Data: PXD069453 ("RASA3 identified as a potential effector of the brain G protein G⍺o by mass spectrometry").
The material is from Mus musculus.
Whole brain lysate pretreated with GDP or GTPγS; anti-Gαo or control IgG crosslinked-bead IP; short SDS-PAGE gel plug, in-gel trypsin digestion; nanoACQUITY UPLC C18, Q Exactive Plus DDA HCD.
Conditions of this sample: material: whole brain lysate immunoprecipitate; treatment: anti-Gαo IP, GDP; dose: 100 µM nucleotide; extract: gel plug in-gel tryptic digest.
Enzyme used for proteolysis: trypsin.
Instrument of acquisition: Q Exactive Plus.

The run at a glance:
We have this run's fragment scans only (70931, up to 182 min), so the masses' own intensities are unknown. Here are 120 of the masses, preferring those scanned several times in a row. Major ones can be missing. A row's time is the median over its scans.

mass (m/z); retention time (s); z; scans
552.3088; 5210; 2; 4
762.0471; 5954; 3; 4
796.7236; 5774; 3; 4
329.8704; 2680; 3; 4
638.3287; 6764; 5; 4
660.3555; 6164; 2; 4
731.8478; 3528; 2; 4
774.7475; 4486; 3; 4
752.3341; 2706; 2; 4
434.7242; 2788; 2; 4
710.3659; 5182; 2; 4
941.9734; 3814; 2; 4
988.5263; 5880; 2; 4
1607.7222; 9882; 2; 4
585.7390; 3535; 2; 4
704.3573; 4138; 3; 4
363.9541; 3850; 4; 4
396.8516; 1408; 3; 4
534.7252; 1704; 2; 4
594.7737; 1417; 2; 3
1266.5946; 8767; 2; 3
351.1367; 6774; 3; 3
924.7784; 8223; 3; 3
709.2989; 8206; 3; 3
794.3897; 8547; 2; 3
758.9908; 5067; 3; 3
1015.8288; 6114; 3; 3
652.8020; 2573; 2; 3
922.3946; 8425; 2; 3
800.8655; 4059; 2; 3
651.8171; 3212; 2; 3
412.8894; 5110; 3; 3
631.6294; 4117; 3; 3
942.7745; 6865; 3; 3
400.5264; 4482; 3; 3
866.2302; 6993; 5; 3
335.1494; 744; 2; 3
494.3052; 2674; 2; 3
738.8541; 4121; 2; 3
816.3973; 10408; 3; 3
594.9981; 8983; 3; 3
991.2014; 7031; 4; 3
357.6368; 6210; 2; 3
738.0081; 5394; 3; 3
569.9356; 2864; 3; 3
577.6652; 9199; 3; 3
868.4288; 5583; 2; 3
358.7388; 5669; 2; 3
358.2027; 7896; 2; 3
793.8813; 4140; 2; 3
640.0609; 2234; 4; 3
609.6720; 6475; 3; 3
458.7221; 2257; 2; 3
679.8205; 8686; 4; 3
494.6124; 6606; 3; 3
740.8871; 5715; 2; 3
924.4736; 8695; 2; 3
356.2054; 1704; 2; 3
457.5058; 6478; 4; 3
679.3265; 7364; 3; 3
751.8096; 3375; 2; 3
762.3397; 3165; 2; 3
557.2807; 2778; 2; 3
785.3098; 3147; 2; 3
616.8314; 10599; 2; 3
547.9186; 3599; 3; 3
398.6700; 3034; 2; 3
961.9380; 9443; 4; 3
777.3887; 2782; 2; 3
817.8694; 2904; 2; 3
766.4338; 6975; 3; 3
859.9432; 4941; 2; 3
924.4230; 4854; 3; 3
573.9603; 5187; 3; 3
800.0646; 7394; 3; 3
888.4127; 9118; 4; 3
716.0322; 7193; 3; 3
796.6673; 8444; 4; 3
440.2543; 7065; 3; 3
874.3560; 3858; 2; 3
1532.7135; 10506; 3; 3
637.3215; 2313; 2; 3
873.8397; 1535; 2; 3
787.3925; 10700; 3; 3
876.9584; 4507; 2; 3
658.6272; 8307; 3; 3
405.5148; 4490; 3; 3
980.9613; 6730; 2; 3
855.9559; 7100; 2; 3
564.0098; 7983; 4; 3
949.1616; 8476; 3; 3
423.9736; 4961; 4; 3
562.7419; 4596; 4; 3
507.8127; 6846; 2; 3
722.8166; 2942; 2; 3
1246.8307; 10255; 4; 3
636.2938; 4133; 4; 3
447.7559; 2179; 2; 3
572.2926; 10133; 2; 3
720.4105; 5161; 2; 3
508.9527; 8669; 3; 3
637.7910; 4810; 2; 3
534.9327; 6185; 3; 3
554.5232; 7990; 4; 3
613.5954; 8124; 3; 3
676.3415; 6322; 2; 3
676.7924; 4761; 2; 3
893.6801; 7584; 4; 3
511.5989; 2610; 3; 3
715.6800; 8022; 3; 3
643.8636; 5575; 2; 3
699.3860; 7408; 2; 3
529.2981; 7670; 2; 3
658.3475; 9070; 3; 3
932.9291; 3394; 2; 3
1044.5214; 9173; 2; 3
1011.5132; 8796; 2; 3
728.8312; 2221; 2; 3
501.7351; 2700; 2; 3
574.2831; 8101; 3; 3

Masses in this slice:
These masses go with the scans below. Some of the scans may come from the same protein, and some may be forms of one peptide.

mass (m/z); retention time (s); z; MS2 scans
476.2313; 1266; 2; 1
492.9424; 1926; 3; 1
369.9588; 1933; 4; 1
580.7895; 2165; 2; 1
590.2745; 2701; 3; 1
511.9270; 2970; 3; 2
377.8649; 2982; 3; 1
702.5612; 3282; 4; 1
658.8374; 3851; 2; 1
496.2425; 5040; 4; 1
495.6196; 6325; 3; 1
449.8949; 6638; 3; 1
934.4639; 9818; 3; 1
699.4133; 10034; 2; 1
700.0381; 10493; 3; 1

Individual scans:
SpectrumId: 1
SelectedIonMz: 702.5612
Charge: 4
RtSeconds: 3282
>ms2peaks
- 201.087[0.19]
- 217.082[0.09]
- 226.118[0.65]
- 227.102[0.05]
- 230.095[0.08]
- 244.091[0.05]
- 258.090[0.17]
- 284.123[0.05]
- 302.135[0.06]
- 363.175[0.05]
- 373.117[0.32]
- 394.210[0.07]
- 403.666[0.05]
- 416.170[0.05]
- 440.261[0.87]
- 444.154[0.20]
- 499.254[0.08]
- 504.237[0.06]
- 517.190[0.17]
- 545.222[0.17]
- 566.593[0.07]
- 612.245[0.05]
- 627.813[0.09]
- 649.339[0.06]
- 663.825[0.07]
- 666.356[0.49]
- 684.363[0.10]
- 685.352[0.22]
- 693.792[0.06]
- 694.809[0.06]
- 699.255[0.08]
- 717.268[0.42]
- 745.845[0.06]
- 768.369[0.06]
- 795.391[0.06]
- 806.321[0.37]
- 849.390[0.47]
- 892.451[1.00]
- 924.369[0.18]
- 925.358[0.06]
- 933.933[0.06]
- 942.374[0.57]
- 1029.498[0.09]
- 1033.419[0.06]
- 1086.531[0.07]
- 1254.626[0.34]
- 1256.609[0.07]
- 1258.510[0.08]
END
Explained peaks: 440.261 (y4), 666.356 (y6), 795.391 (y7), 892.451 (y8), 1029.498 (y9), 1086.531 (y10), 1254.626 (y12), 627.813 (y12^2), 849.390 (y16^2), 566.593 (y16^3), 201.087 (b2), 302.135 (b3), 545.222 (b5), 717.268 (b7), 942.374 (b9), 284.123 (b3-18), 699.255 (b7-18), 924.369 (b9-18), 925.358 (b9-17), 217.082 (internal TD), 226.118 (internal PQ), 227.102 (internal PE), 230.095 (internal PC[Carbamidomethyl]-28), 244.091 (internal DQ), 258.090 (internal PC[Carbamidomethyl]), 363.175 (internal PAGH), 373.117 (internal PC[Carbamidomethyl]D), 394.210 (internal PQPA), 444.154 (internal APC[Carbamidomethyl]D), 612.245 (internal PAPC[Carbamidomethyl]DA)
Interpretation: AETDQGDPQPAPC[Carbamidomethyl]DAPAGHPEPEPPAR
Assignment confidence: firm, 99%
Other contenders: nothing close
Protein: EF-hand domain-containing protein D1 (Efhd1, Q9D4J1)

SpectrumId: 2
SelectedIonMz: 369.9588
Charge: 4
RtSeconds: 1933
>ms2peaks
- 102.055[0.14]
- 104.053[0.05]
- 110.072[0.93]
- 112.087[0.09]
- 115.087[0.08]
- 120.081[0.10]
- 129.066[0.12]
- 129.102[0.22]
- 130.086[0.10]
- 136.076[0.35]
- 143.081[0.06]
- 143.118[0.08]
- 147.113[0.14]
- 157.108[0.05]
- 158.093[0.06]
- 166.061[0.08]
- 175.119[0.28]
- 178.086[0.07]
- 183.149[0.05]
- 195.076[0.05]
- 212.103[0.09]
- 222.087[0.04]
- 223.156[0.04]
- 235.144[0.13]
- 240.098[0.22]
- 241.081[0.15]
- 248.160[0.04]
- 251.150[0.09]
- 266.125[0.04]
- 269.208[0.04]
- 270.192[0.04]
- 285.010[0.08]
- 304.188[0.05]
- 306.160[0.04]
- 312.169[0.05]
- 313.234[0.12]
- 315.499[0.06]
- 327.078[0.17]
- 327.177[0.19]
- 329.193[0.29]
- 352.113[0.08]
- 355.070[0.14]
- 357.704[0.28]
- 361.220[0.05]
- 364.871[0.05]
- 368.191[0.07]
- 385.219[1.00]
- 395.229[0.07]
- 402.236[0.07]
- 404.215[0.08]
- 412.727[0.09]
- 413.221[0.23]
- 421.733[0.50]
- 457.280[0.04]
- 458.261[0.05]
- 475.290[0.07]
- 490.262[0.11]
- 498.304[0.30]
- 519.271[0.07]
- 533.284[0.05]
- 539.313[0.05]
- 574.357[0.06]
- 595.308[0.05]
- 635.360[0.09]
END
Explained peaks: 175.119 (y1), 329.193 (y3), 357.704 (y7^2), 421.733 (y8^2), 490.262 (y9^2), 327.177 (y9^3), 364.871 (y10^3), 270.192 (b2), 385.219 (b3), 498.304 (b4), 635.360 (b5), 157.108 (y1-18), 158.093 (y1-17), 312.169 (y3-17), 412.727 (y8-18^2), 413.221 (y8-17^2), 595.308 (y11-18^2), 368.191 (b3-17), 223.156 (internal IH-28), 251.150 (internal IH), 266.125 (internal HQ), 110.072 (imm H), 112.087 (imm R-17)
Interpretation: RLDIHQGTARPGR
Assignment confidence: firm, 99%
Other contenders: nothing close
Protein: EF-hand domain-containing protein D1 (Efhd1, Q9D4J1)

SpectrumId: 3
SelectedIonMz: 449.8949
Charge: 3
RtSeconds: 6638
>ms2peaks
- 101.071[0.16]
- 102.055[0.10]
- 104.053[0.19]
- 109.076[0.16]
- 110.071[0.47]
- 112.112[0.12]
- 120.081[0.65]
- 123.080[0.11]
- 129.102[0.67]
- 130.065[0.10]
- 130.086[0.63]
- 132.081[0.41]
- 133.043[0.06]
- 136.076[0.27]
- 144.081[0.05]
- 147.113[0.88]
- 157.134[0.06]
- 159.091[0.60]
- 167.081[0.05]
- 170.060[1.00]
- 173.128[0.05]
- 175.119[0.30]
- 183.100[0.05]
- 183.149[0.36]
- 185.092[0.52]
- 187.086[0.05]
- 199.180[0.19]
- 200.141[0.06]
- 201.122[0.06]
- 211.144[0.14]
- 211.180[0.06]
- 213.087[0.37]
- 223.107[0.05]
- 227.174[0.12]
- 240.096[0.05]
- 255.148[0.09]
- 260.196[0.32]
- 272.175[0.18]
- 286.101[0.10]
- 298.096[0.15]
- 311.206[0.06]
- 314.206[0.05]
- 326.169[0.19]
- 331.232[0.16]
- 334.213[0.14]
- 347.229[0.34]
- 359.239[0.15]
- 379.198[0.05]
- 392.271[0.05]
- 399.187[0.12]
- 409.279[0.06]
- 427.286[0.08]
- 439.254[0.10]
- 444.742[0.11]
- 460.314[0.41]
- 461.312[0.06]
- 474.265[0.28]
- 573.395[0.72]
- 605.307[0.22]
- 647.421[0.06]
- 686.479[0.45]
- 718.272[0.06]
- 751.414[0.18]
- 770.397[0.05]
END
Explained peaks: 147.113 (y1), 260.196 (y2), 331.232 (y3), 751.414 (y6), 444.742 (y7^2), 129.102 (y1-18), 130.086 (y1-17), 314.206 (y3-17), 427.286 (y4-17), 272.175 (a2), 110.071 (imm H), 120.081 (imm F), 133.043 (imm C(cam)), 159.091 (imm W)
Interpretation: WIC[Carbamidomethyl]HC[Carbamidomethyl]FLALK
Assignment confidence: firm, 99%
Other contenders: nothing close
Protein: Numb-like protein (Numbl, O08919)

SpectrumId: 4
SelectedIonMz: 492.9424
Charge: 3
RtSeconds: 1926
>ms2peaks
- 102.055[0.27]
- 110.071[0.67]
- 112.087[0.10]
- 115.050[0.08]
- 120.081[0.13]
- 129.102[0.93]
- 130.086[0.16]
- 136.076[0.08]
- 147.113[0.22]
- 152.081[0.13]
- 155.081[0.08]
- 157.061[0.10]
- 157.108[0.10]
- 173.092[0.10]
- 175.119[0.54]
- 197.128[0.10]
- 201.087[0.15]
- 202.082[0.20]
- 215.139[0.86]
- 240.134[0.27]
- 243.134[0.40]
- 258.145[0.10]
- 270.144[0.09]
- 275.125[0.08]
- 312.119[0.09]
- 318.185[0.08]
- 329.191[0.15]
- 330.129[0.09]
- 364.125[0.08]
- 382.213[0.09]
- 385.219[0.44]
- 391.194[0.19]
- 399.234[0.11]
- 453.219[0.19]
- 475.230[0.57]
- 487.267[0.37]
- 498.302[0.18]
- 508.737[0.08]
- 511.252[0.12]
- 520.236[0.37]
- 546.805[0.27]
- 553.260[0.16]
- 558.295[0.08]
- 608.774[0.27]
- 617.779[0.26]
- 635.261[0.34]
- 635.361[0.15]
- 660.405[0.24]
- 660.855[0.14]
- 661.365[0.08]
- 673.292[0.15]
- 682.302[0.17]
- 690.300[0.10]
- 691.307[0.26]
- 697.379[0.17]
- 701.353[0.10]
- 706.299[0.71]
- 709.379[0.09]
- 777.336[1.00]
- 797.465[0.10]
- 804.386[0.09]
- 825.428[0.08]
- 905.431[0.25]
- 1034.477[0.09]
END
The same neutral mass as scan 2, at another charge and at about the same time. Shared peaks include scan 2's b3, b4, b5, y1 and y3.
Explained peaks: 175.119 (y1), 329.191 (y3), 546.805 (y10^2), 660.855 (y12^2), 385.219 (b3), 498.302 (b4), 635.361 (b5), 318.185 (b5^2), 382.213 (b6^2), 157.108 (y1-18), 697.379 (y7-17), 825.428 (y8-17), 487.267 (parent-17^3), 110.071 (imm H), 112.087 (imm R-17)
Interpretation: RLDIHQGTARPGR
Assignment confidence: firm, 99%
Other contenders: nothing close
Protein: EF-hand domain-containing protein D1 (Efhd1, Q9D4J1)
Probably co-isolated: LEEAEKAADESER/3 at m/z 492.90, with 243.134 (b2), 391.194 (y3), 520.236 (y4), 635.261 (y5), 706.299 (y6), 777.336 (y7), 905.431 (y8), 1034.477 (y9)

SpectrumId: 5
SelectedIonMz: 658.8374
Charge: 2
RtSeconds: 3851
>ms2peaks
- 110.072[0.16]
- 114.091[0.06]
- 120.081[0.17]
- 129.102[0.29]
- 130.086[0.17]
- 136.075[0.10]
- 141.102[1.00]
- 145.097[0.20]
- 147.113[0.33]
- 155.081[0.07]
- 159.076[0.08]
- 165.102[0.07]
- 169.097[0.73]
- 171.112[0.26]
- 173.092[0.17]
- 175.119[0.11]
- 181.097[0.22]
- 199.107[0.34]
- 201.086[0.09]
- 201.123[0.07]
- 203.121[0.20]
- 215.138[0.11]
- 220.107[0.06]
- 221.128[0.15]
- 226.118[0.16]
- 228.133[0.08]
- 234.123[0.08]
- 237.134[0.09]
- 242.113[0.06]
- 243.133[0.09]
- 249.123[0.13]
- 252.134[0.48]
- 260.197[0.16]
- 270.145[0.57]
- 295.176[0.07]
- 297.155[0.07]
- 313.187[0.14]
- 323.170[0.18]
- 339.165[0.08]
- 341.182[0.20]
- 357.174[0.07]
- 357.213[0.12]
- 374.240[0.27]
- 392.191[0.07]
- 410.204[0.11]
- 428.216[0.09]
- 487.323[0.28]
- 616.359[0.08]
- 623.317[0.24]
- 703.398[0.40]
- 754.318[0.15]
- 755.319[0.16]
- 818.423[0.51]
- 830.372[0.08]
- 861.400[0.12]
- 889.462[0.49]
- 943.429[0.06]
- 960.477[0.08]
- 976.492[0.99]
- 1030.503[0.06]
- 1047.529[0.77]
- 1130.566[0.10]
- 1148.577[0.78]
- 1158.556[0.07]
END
Explained peaks: 147.113 (y1), 260.197 (y2), 374.240 (y3), 487.323 (y4), 703.398 (y6), 818.423 (y7), 889.462 (y8), 976.492 (y9), 1047.529 (y10), 1148.577 (y11), 623.317 (y12^2), 169.097 (b2), 270.145 (b3), 341.182 (b4), 428.216 (b5), 943.429 (b10), 129.102 (y1-18), 130.086 (y1-17), 357.213 (y3-17), 1030.503 (y10-17), 1130.566 (y11-18), 252.134 (b3-18), 323.170 (b4-18), 410.204 (b5-18), 141.102 (a2), 313.187 (a4), 145.097 (internal TA-28), 155.081 (internal TA-18), 159.076 (internal AS), 171.112 (internal PT-28), 173.092 (internal TA), 181.097 (internal PT-18), 199.107 (internal PT), 215.138 (internal EL-28), 228.133 (internal LN), 243.133 (internal EL), 339.165 (internal ELN-18), 357.174 (internal ELN)
Interpretation: APTASADSELNLK
Assignment confidence: firm, 99%
Other contenders: nothing close
Protein: EF-hand domain-containing protein D1 (Efhd1, Q9D4J1)

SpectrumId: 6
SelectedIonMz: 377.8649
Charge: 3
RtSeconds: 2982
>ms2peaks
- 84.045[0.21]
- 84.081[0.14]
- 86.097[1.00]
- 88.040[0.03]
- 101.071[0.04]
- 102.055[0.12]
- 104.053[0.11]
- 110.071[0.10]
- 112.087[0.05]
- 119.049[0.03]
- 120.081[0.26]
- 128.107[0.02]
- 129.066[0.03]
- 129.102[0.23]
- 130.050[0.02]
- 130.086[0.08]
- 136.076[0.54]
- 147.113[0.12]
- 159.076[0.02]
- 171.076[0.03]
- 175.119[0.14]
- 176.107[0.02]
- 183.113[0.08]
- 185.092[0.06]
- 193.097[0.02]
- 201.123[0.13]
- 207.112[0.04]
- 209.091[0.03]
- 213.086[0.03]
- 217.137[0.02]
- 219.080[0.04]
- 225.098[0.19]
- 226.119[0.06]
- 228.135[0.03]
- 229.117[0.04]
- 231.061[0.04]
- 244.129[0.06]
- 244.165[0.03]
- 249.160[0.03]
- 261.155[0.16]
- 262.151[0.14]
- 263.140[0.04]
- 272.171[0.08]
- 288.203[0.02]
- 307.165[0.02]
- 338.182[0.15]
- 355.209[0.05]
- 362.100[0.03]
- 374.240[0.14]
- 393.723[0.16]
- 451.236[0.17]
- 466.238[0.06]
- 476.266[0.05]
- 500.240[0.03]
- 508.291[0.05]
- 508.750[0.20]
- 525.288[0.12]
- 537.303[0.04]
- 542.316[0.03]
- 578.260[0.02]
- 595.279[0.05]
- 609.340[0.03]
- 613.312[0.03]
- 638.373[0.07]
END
Explained peaks: 147.113 (y1), 261.155 (y2), 374.240 (y3), 537.303 (y4), 225.098 (b2), 338.182 (b3), 466.238 (b4), 595.279 (b5), 129.102 (y1-18), 130.086 (y1-17), 244.129 (y2-17), 578.260 (b5-17), 228.135 (internal LN), 84.045 (imm E-18), 84.081 (imm K-17), 86.097 (imm L/I), 101.071 (imm Q), 102.055 (imm E), 110.071 (imm H), 136.076 (imm Y)
Interpretation: SHLQEYLNK
Assignment confidence: firm, 99%
Other contenders: nothing close
Protein: Phosphatidylinositol 4-kinase alpha (Pi4ka, E9Q3L2)

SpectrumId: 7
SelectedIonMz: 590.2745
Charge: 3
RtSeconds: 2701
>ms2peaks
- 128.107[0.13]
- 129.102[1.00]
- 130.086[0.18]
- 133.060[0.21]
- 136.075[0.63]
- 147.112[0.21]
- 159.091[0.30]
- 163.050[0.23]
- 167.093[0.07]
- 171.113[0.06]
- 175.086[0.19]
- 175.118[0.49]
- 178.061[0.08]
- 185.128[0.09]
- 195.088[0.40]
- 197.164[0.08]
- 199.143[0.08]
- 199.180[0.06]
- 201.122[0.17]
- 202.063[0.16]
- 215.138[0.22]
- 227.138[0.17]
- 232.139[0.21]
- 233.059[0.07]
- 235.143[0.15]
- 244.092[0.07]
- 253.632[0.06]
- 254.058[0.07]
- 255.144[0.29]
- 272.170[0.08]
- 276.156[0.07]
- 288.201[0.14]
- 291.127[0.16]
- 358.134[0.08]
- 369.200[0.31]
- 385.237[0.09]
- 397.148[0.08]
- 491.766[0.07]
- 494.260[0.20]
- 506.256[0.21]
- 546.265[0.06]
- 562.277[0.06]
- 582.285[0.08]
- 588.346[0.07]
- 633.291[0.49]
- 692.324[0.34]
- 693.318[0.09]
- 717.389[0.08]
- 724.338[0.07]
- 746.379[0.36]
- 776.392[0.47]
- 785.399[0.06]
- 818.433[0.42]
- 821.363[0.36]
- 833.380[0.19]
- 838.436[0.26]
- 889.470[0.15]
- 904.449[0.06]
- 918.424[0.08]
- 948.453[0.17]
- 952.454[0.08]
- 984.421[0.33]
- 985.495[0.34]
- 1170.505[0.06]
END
Explained peaks: 175.118 (y1), 232.139 (y2), 369.200 (y3), 506.256 (y4), 253.632 (y4^2), 692.324 (y6), 821.363 (y7), 984.421 (y8), 1170.505 (y9), 785.399 (b6), 948.453 (b7), 582.285 (b5-17), 358.134 (internal DQN), 136.075 (imm Y), 159.091 (imm W)
Interpretation: KIDQNWYEGEHHGR
Assignment confidence: firm, 99%
Other contenders: nothing close
Protein: Sorbin and SH3 domain-containing protein 2 (Sorbs2, Q3UTJ2)

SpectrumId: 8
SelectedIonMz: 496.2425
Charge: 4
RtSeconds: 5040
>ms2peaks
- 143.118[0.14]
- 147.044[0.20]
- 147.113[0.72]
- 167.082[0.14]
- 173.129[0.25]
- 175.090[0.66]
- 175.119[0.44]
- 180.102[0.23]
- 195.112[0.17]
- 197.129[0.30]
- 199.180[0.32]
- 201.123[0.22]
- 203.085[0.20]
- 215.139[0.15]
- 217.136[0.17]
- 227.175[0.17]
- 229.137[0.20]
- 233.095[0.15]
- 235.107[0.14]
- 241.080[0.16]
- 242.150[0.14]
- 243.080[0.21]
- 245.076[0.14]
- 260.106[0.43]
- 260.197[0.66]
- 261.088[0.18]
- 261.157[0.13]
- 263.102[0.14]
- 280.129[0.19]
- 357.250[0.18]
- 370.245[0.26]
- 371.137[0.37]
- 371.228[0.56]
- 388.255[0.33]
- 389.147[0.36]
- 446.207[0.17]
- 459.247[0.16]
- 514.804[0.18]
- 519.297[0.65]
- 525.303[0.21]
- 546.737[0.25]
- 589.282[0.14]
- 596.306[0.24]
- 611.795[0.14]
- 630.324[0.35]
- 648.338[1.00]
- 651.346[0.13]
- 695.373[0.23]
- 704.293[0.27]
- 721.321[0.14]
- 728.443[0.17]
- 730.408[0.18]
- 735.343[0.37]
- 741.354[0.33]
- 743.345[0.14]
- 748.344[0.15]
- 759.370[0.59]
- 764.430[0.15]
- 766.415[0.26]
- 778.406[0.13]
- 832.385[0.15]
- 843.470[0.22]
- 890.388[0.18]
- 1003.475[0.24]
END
Explained peaks: 147.113 (y1), 260.197 (y2), 388.255 (y3), 519.297 (y4), 648.338 (y5), 203.085 (b2), 446.207 (b4), 704.293 (b6), 832.385 (b7), 546.737 (b9^2), 370.245 (y3-18), 371.228 (y3-17), 630.324 (y5-18), 759.370 (y6-17), 175.090 (a2), 371.137 (internal QEM-18), 389.147 (internal QEM)
Interpretation: AMKDEEKMELQEMQLK at M+1
Assignment confidence: good, 90%
Other contenders: nothing close
Protein: Tropomyosin beta chain (Tpm2, P58774)

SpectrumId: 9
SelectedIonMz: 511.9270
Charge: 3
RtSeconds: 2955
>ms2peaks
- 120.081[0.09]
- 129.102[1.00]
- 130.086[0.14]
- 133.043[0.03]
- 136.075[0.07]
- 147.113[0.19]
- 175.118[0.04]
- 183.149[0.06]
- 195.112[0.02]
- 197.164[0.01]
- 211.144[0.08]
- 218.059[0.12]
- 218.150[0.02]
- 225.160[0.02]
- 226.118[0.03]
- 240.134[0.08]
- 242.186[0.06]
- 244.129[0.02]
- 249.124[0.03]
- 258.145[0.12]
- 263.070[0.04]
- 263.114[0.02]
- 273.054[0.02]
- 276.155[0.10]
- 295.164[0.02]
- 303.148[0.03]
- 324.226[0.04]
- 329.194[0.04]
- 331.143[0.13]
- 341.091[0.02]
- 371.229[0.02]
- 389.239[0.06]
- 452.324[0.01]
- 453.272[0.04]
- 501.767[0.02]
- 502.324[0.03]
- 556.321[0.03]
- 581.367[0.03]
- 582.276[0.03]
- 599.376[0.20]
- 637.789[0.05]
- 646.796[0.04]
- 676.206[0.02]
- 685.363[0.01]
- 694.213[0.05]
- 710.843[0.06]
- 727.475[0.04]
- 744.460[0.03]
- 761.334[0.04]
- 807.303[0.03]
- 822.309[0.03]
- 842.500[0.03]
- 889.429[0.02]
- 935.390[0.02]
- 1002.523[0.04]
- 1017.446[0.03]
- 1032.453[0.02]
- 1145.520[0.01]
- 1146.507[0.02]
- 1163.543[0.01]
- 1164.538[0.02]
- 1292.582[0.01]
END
Explained peaks: nothing assigned
Interpretation: unknown

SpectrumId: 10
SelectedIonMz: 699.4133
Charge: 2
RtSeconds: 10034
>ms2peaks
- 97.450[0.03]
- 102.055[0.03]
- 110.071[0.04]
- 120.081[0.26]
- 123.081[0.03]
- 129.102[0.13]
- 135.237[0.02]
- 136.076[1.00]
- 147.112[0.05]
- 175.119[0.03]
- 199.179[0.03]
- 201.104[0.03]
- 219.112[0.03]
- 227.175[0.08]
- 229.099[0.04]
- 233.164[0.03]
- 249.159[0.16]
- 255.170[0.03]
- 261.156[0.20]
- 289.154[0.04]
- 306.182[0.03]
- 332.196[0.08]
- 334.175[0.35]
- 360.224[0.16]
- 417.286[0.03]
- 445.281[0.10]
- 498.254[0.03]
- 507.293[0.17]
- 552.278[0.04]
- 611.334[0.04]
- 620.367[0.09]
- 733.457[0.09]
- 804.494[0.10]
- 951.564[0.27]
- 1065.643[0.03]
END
Explained peaks: 147.112 (y1), 261.156 (y2), 360.224 (y3), 507.293 (y4), 733.457 (y6), 804.494 (y7), 951.564 (y8), 334.175 (b3), 129.102 (y1-18), 306.182 (a3), 199.179 (internal LL-28), 219.112 (internal FA), 227.175 (internal LL), 332.196 (internal IFA), 445.281 (internal IFAL), 120.081 (imm F), 136.076 (imm Y)
Interpretation: IGYIFALLFVNK
Assignment confidence: firm, 99%
Other contenders: nothing close
Protein: Glutathione S-transferase LANCL1 (Lancl1, O89112)

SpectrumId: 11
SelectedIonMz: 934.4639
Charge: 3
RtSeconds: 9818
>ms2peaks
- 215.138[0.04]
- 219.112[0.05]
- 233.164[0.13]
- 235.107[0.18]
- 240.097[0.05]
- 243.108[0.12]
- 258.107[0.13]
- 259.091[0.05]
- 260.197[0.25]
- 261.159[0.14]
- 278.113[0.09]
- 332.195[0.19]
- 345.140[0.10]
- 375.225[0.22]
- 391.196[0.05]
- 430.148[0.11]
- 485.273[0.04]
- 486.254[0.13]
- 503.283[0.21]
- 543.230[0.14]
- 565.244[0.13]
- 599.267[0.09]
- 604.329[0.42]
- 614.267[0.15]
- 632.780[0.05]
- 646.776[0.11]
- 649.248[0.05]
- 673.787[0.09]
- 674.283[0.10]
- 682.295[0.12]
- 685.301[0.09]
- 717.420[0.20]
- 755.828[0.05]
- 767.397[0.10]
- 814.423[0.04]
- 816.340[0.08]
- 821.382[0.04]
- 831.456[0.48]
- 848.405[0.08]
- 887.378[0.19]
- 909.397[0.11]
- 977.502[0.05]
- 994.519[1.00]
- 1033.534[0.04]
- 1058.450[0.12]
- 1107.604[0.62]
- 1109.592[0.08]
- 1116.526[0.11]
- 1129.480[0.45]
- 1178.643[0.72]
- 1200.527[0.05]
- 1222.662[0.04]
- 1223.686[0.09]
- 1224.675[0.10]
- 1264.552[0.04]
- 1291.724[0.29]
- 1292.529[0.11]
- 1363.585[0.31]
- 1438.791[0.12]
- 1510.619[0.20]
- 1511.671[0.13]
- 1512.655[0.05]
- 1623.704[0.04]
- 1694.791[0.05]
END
Explained peaks: 260.197 (y2), 375.225 (y3), 503.283 (y4), 604.329 (y5), 717.420 (y6), 831.456 (y7), 994.519 (y8), 1107.604 (y9), 1178.643 (y10), 1291.724 (y11), 1438.791 (y12), 278.113 (b3), 391.196 (b4), 816.340 (b8), 887.378 (b9), 1058.450 (b11), 1129.480 (b12), 565.244 (b12^2), 646.776 (b13^2), 1363.585 (b14), 682.295 (b14^2), 755.828 (b15^2), 1694.791 (b17), 485.273 (y4-18), 486.254 (y4-17), 814.423 (y7-17), 977.502 (y8-17), 673.787 (b14-17^2), 215.138 (internal LT), 219.112 (internal AF), 233.164 (internal FL-28), 235.107 (internal AY), 243.108 (internal AGN), 261.159 (internal FL), 332.195 (internal AFL), 345.140 (internal TQD), 674.283 (b14-17^2 M+1)
Interpretation: GYGLC[Carbamidomethyl]HGAAGNAYAFLALYNLTQDLK
Assignment confidence: firm, 99%
Other contenders: nothing close
Protein: Glutathione S-transferase LANCL1 (Lancl1, O89112)

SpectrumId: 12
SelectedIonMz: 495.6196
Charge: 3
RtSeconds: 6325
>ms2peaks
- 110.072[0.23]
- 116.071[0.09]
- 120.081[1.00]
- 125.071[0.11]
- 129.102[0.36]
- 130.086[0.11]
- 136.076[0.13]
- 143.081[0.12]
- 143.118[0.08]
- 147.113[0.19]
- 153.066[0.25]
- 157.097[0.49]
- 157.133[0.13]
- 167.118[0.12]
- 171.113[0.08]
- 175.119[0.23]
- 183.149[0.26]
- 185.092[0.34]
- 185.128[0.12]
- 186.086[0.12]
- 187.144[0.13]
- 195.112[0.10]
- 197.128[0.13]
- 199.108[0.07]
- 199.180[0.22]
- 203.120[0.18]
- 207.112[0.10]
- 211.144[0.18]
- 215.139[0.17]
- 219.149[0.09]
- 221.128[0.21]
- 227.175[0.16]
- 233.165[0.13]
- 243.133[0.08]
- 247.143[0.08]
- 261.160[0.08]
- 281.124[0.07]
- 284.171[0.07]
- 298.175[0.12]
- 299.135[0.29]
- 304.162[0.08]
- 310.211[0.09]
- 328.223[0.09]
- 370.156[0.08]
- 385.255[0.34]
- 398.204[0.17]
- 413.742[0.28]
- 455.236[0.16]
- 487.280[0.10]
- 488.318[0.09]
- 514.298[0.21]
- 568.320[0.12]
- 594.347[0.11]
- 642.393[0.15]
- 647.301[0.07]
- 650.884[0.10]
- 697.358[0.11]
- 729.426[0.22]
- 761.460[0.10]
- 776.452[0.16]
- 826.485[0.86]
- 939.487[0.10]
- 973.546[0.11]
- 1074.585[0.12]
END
Explained peaks: 175.119 (y1), 385.255 (y3), 514.298 (y4), 642.393 (y5), 729.426 (y6), 826.485 (y7), 413.742 (y7^2), 973.546 (y8), 487.280 (y8^2), 1074.585 (y9), 594.347 (y10^2), 650.884 (y11^2), 185.092 (b2), 298.175 (b3), 157.097 (a2), 183.149 (internal PL-28), 187.144 (internal LT-28), 197.128 (internal LT-18), 199.180 (internal LL-28), 211.144 (internal PL), 215.139 (internal LT), 227.175 (internal LL), 310.211 (internal LLT-18), 328.223 (internal LLT), 120.081 (imm F)
Interpretation: SPLLTFPSKEPLR
Assignment confidence: firm, 99%
Other contenders: nothing close
Protein: Phosphatidylinositol 4-kinase alpha (Pi4ka, E9Q3L2)

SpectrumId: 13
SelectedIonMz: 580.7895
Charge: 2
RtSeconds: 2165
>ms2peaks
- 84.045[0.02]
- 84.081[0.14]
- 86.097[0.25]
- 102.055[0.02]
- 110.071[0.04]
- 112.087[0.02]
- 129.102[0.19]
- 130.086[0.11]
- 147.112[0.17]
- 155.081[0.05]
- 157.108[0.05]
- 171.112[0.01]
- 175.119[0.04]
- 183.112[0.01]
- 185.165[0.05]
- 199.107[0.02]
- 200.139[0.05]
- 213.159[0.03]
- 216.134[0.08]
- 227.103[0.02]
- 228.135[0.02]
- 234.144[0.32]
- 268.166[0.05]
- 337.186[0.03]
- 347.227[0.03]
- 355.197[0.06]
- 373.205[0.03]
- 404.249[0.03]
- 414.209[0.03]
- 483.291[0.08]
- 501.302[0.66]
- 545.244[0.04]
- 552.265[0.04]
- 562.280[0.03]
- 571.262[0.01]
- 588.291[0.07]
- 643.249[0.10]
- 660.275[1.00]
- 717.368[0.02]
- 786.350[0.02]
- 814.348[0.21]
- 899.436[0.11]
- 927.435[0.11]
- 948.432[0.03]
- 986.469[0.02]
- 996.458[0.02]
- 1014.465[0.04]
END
Explained peaks: 147.112 (y1), 234.144 (y2), 347.227 (y3), 404.249 (y4), 501.302 (y5), 414.209 (b3), 545.244 (b4), 660.275 (b5), 814.348 (b7), 927.435 (b8), 1014.465 (b9), 129.102 (y1-18), 130.086 (y1-17), 216.134 (y2-18), 483.291 (y5-18), 643.249 (b5-17), 996.458 (b9-18), 786.350 (a7), 899.436 (a8), 986.469 (a9), 155.081 (internal PG), 171.112 (internal GL), 268.166 (internal PGL), 355.197 (internal PGLS), 84.045 (imm E-18), 84.081 (imm K-17), 86.097 (imm L/I), 102.055 (imm E), 112.087 (imm R-17)
Interpretation: RQEMDPGLSK
Assignment confidence: firm, 99%
Other contenders: nothing close
Protein: Sorbin and SH3 domain-containing protein 2 (Sorbs2, Q3UTJ2)

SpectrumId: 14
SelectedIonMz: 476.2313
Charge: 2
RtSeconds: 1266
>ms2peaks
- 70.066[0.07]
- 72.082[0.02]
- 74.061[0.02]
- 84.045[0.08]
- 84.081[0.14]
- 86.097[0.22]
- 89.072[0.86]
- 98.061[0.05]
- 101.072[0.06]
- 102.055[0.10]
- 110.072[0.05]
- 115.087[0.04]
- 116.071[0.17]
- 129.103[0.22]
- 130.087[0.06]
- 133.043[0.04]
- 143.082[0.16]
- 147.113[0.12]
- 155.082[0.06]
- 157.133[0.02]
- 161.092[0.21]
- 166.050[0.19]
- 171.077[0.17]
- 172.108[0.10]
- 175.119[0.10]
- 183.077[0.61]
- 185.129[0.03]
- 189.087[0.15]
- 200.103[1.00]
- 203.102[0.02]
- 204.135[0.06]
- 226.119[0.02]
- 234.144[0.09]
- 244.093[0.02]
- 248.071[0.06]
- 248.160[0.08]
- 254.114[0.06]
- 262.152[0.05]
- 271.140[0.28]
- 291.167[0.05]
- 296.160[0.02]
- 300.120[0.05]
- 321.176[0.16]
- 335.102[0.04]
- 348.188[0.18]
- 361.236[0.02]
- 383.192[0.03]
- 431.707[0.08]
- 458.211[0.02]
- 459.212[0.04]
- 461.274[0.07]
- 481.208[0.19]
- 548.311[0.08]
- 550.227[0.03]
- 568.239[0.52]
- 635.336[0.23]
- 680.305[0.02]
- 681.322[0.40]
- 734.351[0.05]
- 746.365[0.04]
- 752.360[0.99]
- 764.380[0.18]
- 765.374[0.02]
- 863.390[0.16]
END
Explained peaks: 147.113 (y1), 234.144 (y2), 321.176 (y3), 481.208 (y4), 568.239 (y5), 681.322 (y6), 752.360 (y7), 200.103 (b2), 271.140 (b3), 129.103 (y1-18), 130.087 (y1-17), 550.227 (y5-18), 734.351 (y7-18), 863.390 (y8-17), 431.707 (y8-18^2), 183.077 (b2-17), 254.114 (b3-17), 172.108 (a2), 157.133 (internal AL-28), 185.129 (internal AL), 248.071 (internal SC[Carbamidomethyl]), 335.102 (internal SC[Carbamidomethyl]S), 84.045 (imm Q-17), 84.081 (imm K-17), 86.097 (imm L/I), 101.072 (imm Q), 133.043 (imm C(cam))
Interpretation: AQALSC[Carbamidomethyl]SSK
Assignment confidence: firm, 99%
Other contenders: nothing close
Protein: EF-hand domain-containing protein D1 (Efhd1, Q9D4J1)

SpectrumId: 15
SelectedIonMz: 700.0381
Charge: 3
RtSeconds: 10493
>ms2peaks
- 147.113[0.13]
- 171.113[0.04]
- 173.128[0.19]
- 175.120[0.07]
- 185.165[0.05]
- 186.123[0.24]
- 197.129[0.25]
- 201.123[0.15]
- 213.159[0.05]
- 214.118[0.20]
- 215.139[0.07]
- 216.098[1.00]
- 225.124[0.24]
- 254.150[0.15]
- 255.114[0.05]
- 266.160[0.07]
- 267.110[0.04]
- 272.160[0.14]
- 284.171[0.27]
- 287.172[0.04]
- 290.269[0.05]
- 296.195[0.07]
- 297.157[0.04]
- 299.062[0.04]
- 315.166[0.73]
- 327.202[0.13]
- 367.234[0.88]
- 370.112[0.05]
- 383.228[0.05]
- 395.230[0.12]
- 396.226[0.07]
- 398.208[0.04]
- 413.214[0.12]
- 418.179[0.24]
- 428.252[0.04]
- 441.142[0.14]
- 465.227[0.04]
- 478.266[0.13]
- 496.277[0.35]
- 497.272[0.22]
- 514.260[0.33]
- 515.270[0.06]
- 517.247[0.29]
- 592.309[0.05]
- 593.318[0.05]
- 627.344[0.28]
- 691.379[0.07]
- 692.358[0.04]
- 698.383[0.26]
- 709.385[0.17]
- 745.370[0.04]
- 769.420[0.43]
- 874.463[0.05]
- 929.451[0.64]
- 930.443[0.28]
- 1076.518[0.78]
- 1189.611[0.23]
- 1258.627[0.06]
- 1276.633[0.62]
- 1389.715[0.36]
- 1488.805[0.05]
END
Explained peaks: 147.113 (y1), 284.171 (y2), 413.214 (y3), 514.260 (y4), 627.344 (y5), 698.383 (y6), 769.420 (y7), 929.451 (y8), 465.227 (y8^2), 1076.518 (y9), 1189.611 (y10), 1276.633 (y11), 1389.715 (y12), 225.124 (b2), 395.230 (b4), 496.277 (b5), 709.385 (b7), 266.160 (y2-18), 1258.627 (y11-18), 478.266 (b5-18), 592.309 (b6-18), 691.379 (b7-18), 692.358 (b7-17), 197.129 (a2), 254.150 (a3), 367.234 (a4), 171.113 (internal LG), 173.128 (internal LS-28), 185.165 (internal VL-28), 186.123 (internal NV-28), 201.123 (internal LS), 213.159 (internal VL), 214.118 (internal NV), 215.139 (internal IT), 216.098 (internal TN), 267.110 (internal EH), 272.160 (internal GIT), 297.157 (internal TNV-18), 315.166 (internal TNV), 327.202 (internal NVL), 428.252 (internal ITNV)
Interpretation: [Gln->pyro-Glu]-QLGITNVLSLFC[Carbamidomethyl]AALTEHK
Assignment confidence: firm, 99%
Other contenders: nothing close
Protein: Myotubularin-related protein 5 (Sbf1, Q6ZPE2)

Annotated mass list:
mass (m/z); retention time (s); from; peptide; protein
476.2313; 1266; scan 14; AQALSC[Carbamidomethyl]SSK; Efhd1
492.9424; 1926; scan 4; RLDIHQGTARPGR; Efhd1
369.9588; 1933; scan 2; RLDIHQGTARPGR; Efhd1
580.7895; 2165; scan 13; RQEMDPGLSK; Sorbs2
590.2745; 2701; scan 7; KIDQNWYEGEHHGR; Sorbs2
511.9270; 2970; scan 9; unlabelled; -
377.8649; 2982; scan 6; SHLQEYLNK; Pi4ka
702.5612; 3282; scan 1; AETDQGDPQPAPC[Carbamidomethyl]DAPAGHPEPEPPAR; Efhd1
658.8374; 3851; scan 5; APTASADSELNLK; Efhd1
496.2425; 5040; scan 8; AMKDEEKMELQEMQLK at M+1; Tpm2
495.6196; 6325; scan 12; SPLLTFPSKEPLR; Pi4ka
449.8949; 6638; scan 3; WIC[Carbamidomethyl]HC[Carbamidomethyl]FLALK; Numbl
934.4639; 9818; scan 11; GYGLC[Carbamidomethyl]HGAAGNAYAFLALYNLTQDLK; Lancl1
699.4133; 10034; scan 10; IGYIFALLFVNK; Lancl1
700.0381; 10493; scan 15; [Gln->pyro-Glu]-QLGITNVLSLFC[Carbamidomethyl]AALTEHK; Sbf1

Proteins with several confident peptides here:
- Scans 1, 2, 4, 5 and 14: 4 peptides of EF-hand domain-containing protein D1 (Efhd1, Q9D4J1). These scans cover residues 20-59, 63-75 and 197-205 of its 240 residues.
- Scans 6 and 12: 2 peptides of Phosphatidylinositol 4-kinase alpha (Pi4ka, E9Q3L2). These scans cover residues 833-845 and 1081-1089 of its 2105 residues.
- Scans 7 and 13: 2 peptides of Sorbin and SH3 domain-containing protein 2 (Sorbs2, Q3UTJ2). These scans cover residues 766-775 and 975-988 of its 1180 residues.
- Scans 10 and 11: 2 peptides of Glutathione S-transferase LANCL1 (Lancl1, O89112). These scans cover residues 156-167 and 318-343 of its 399 residues.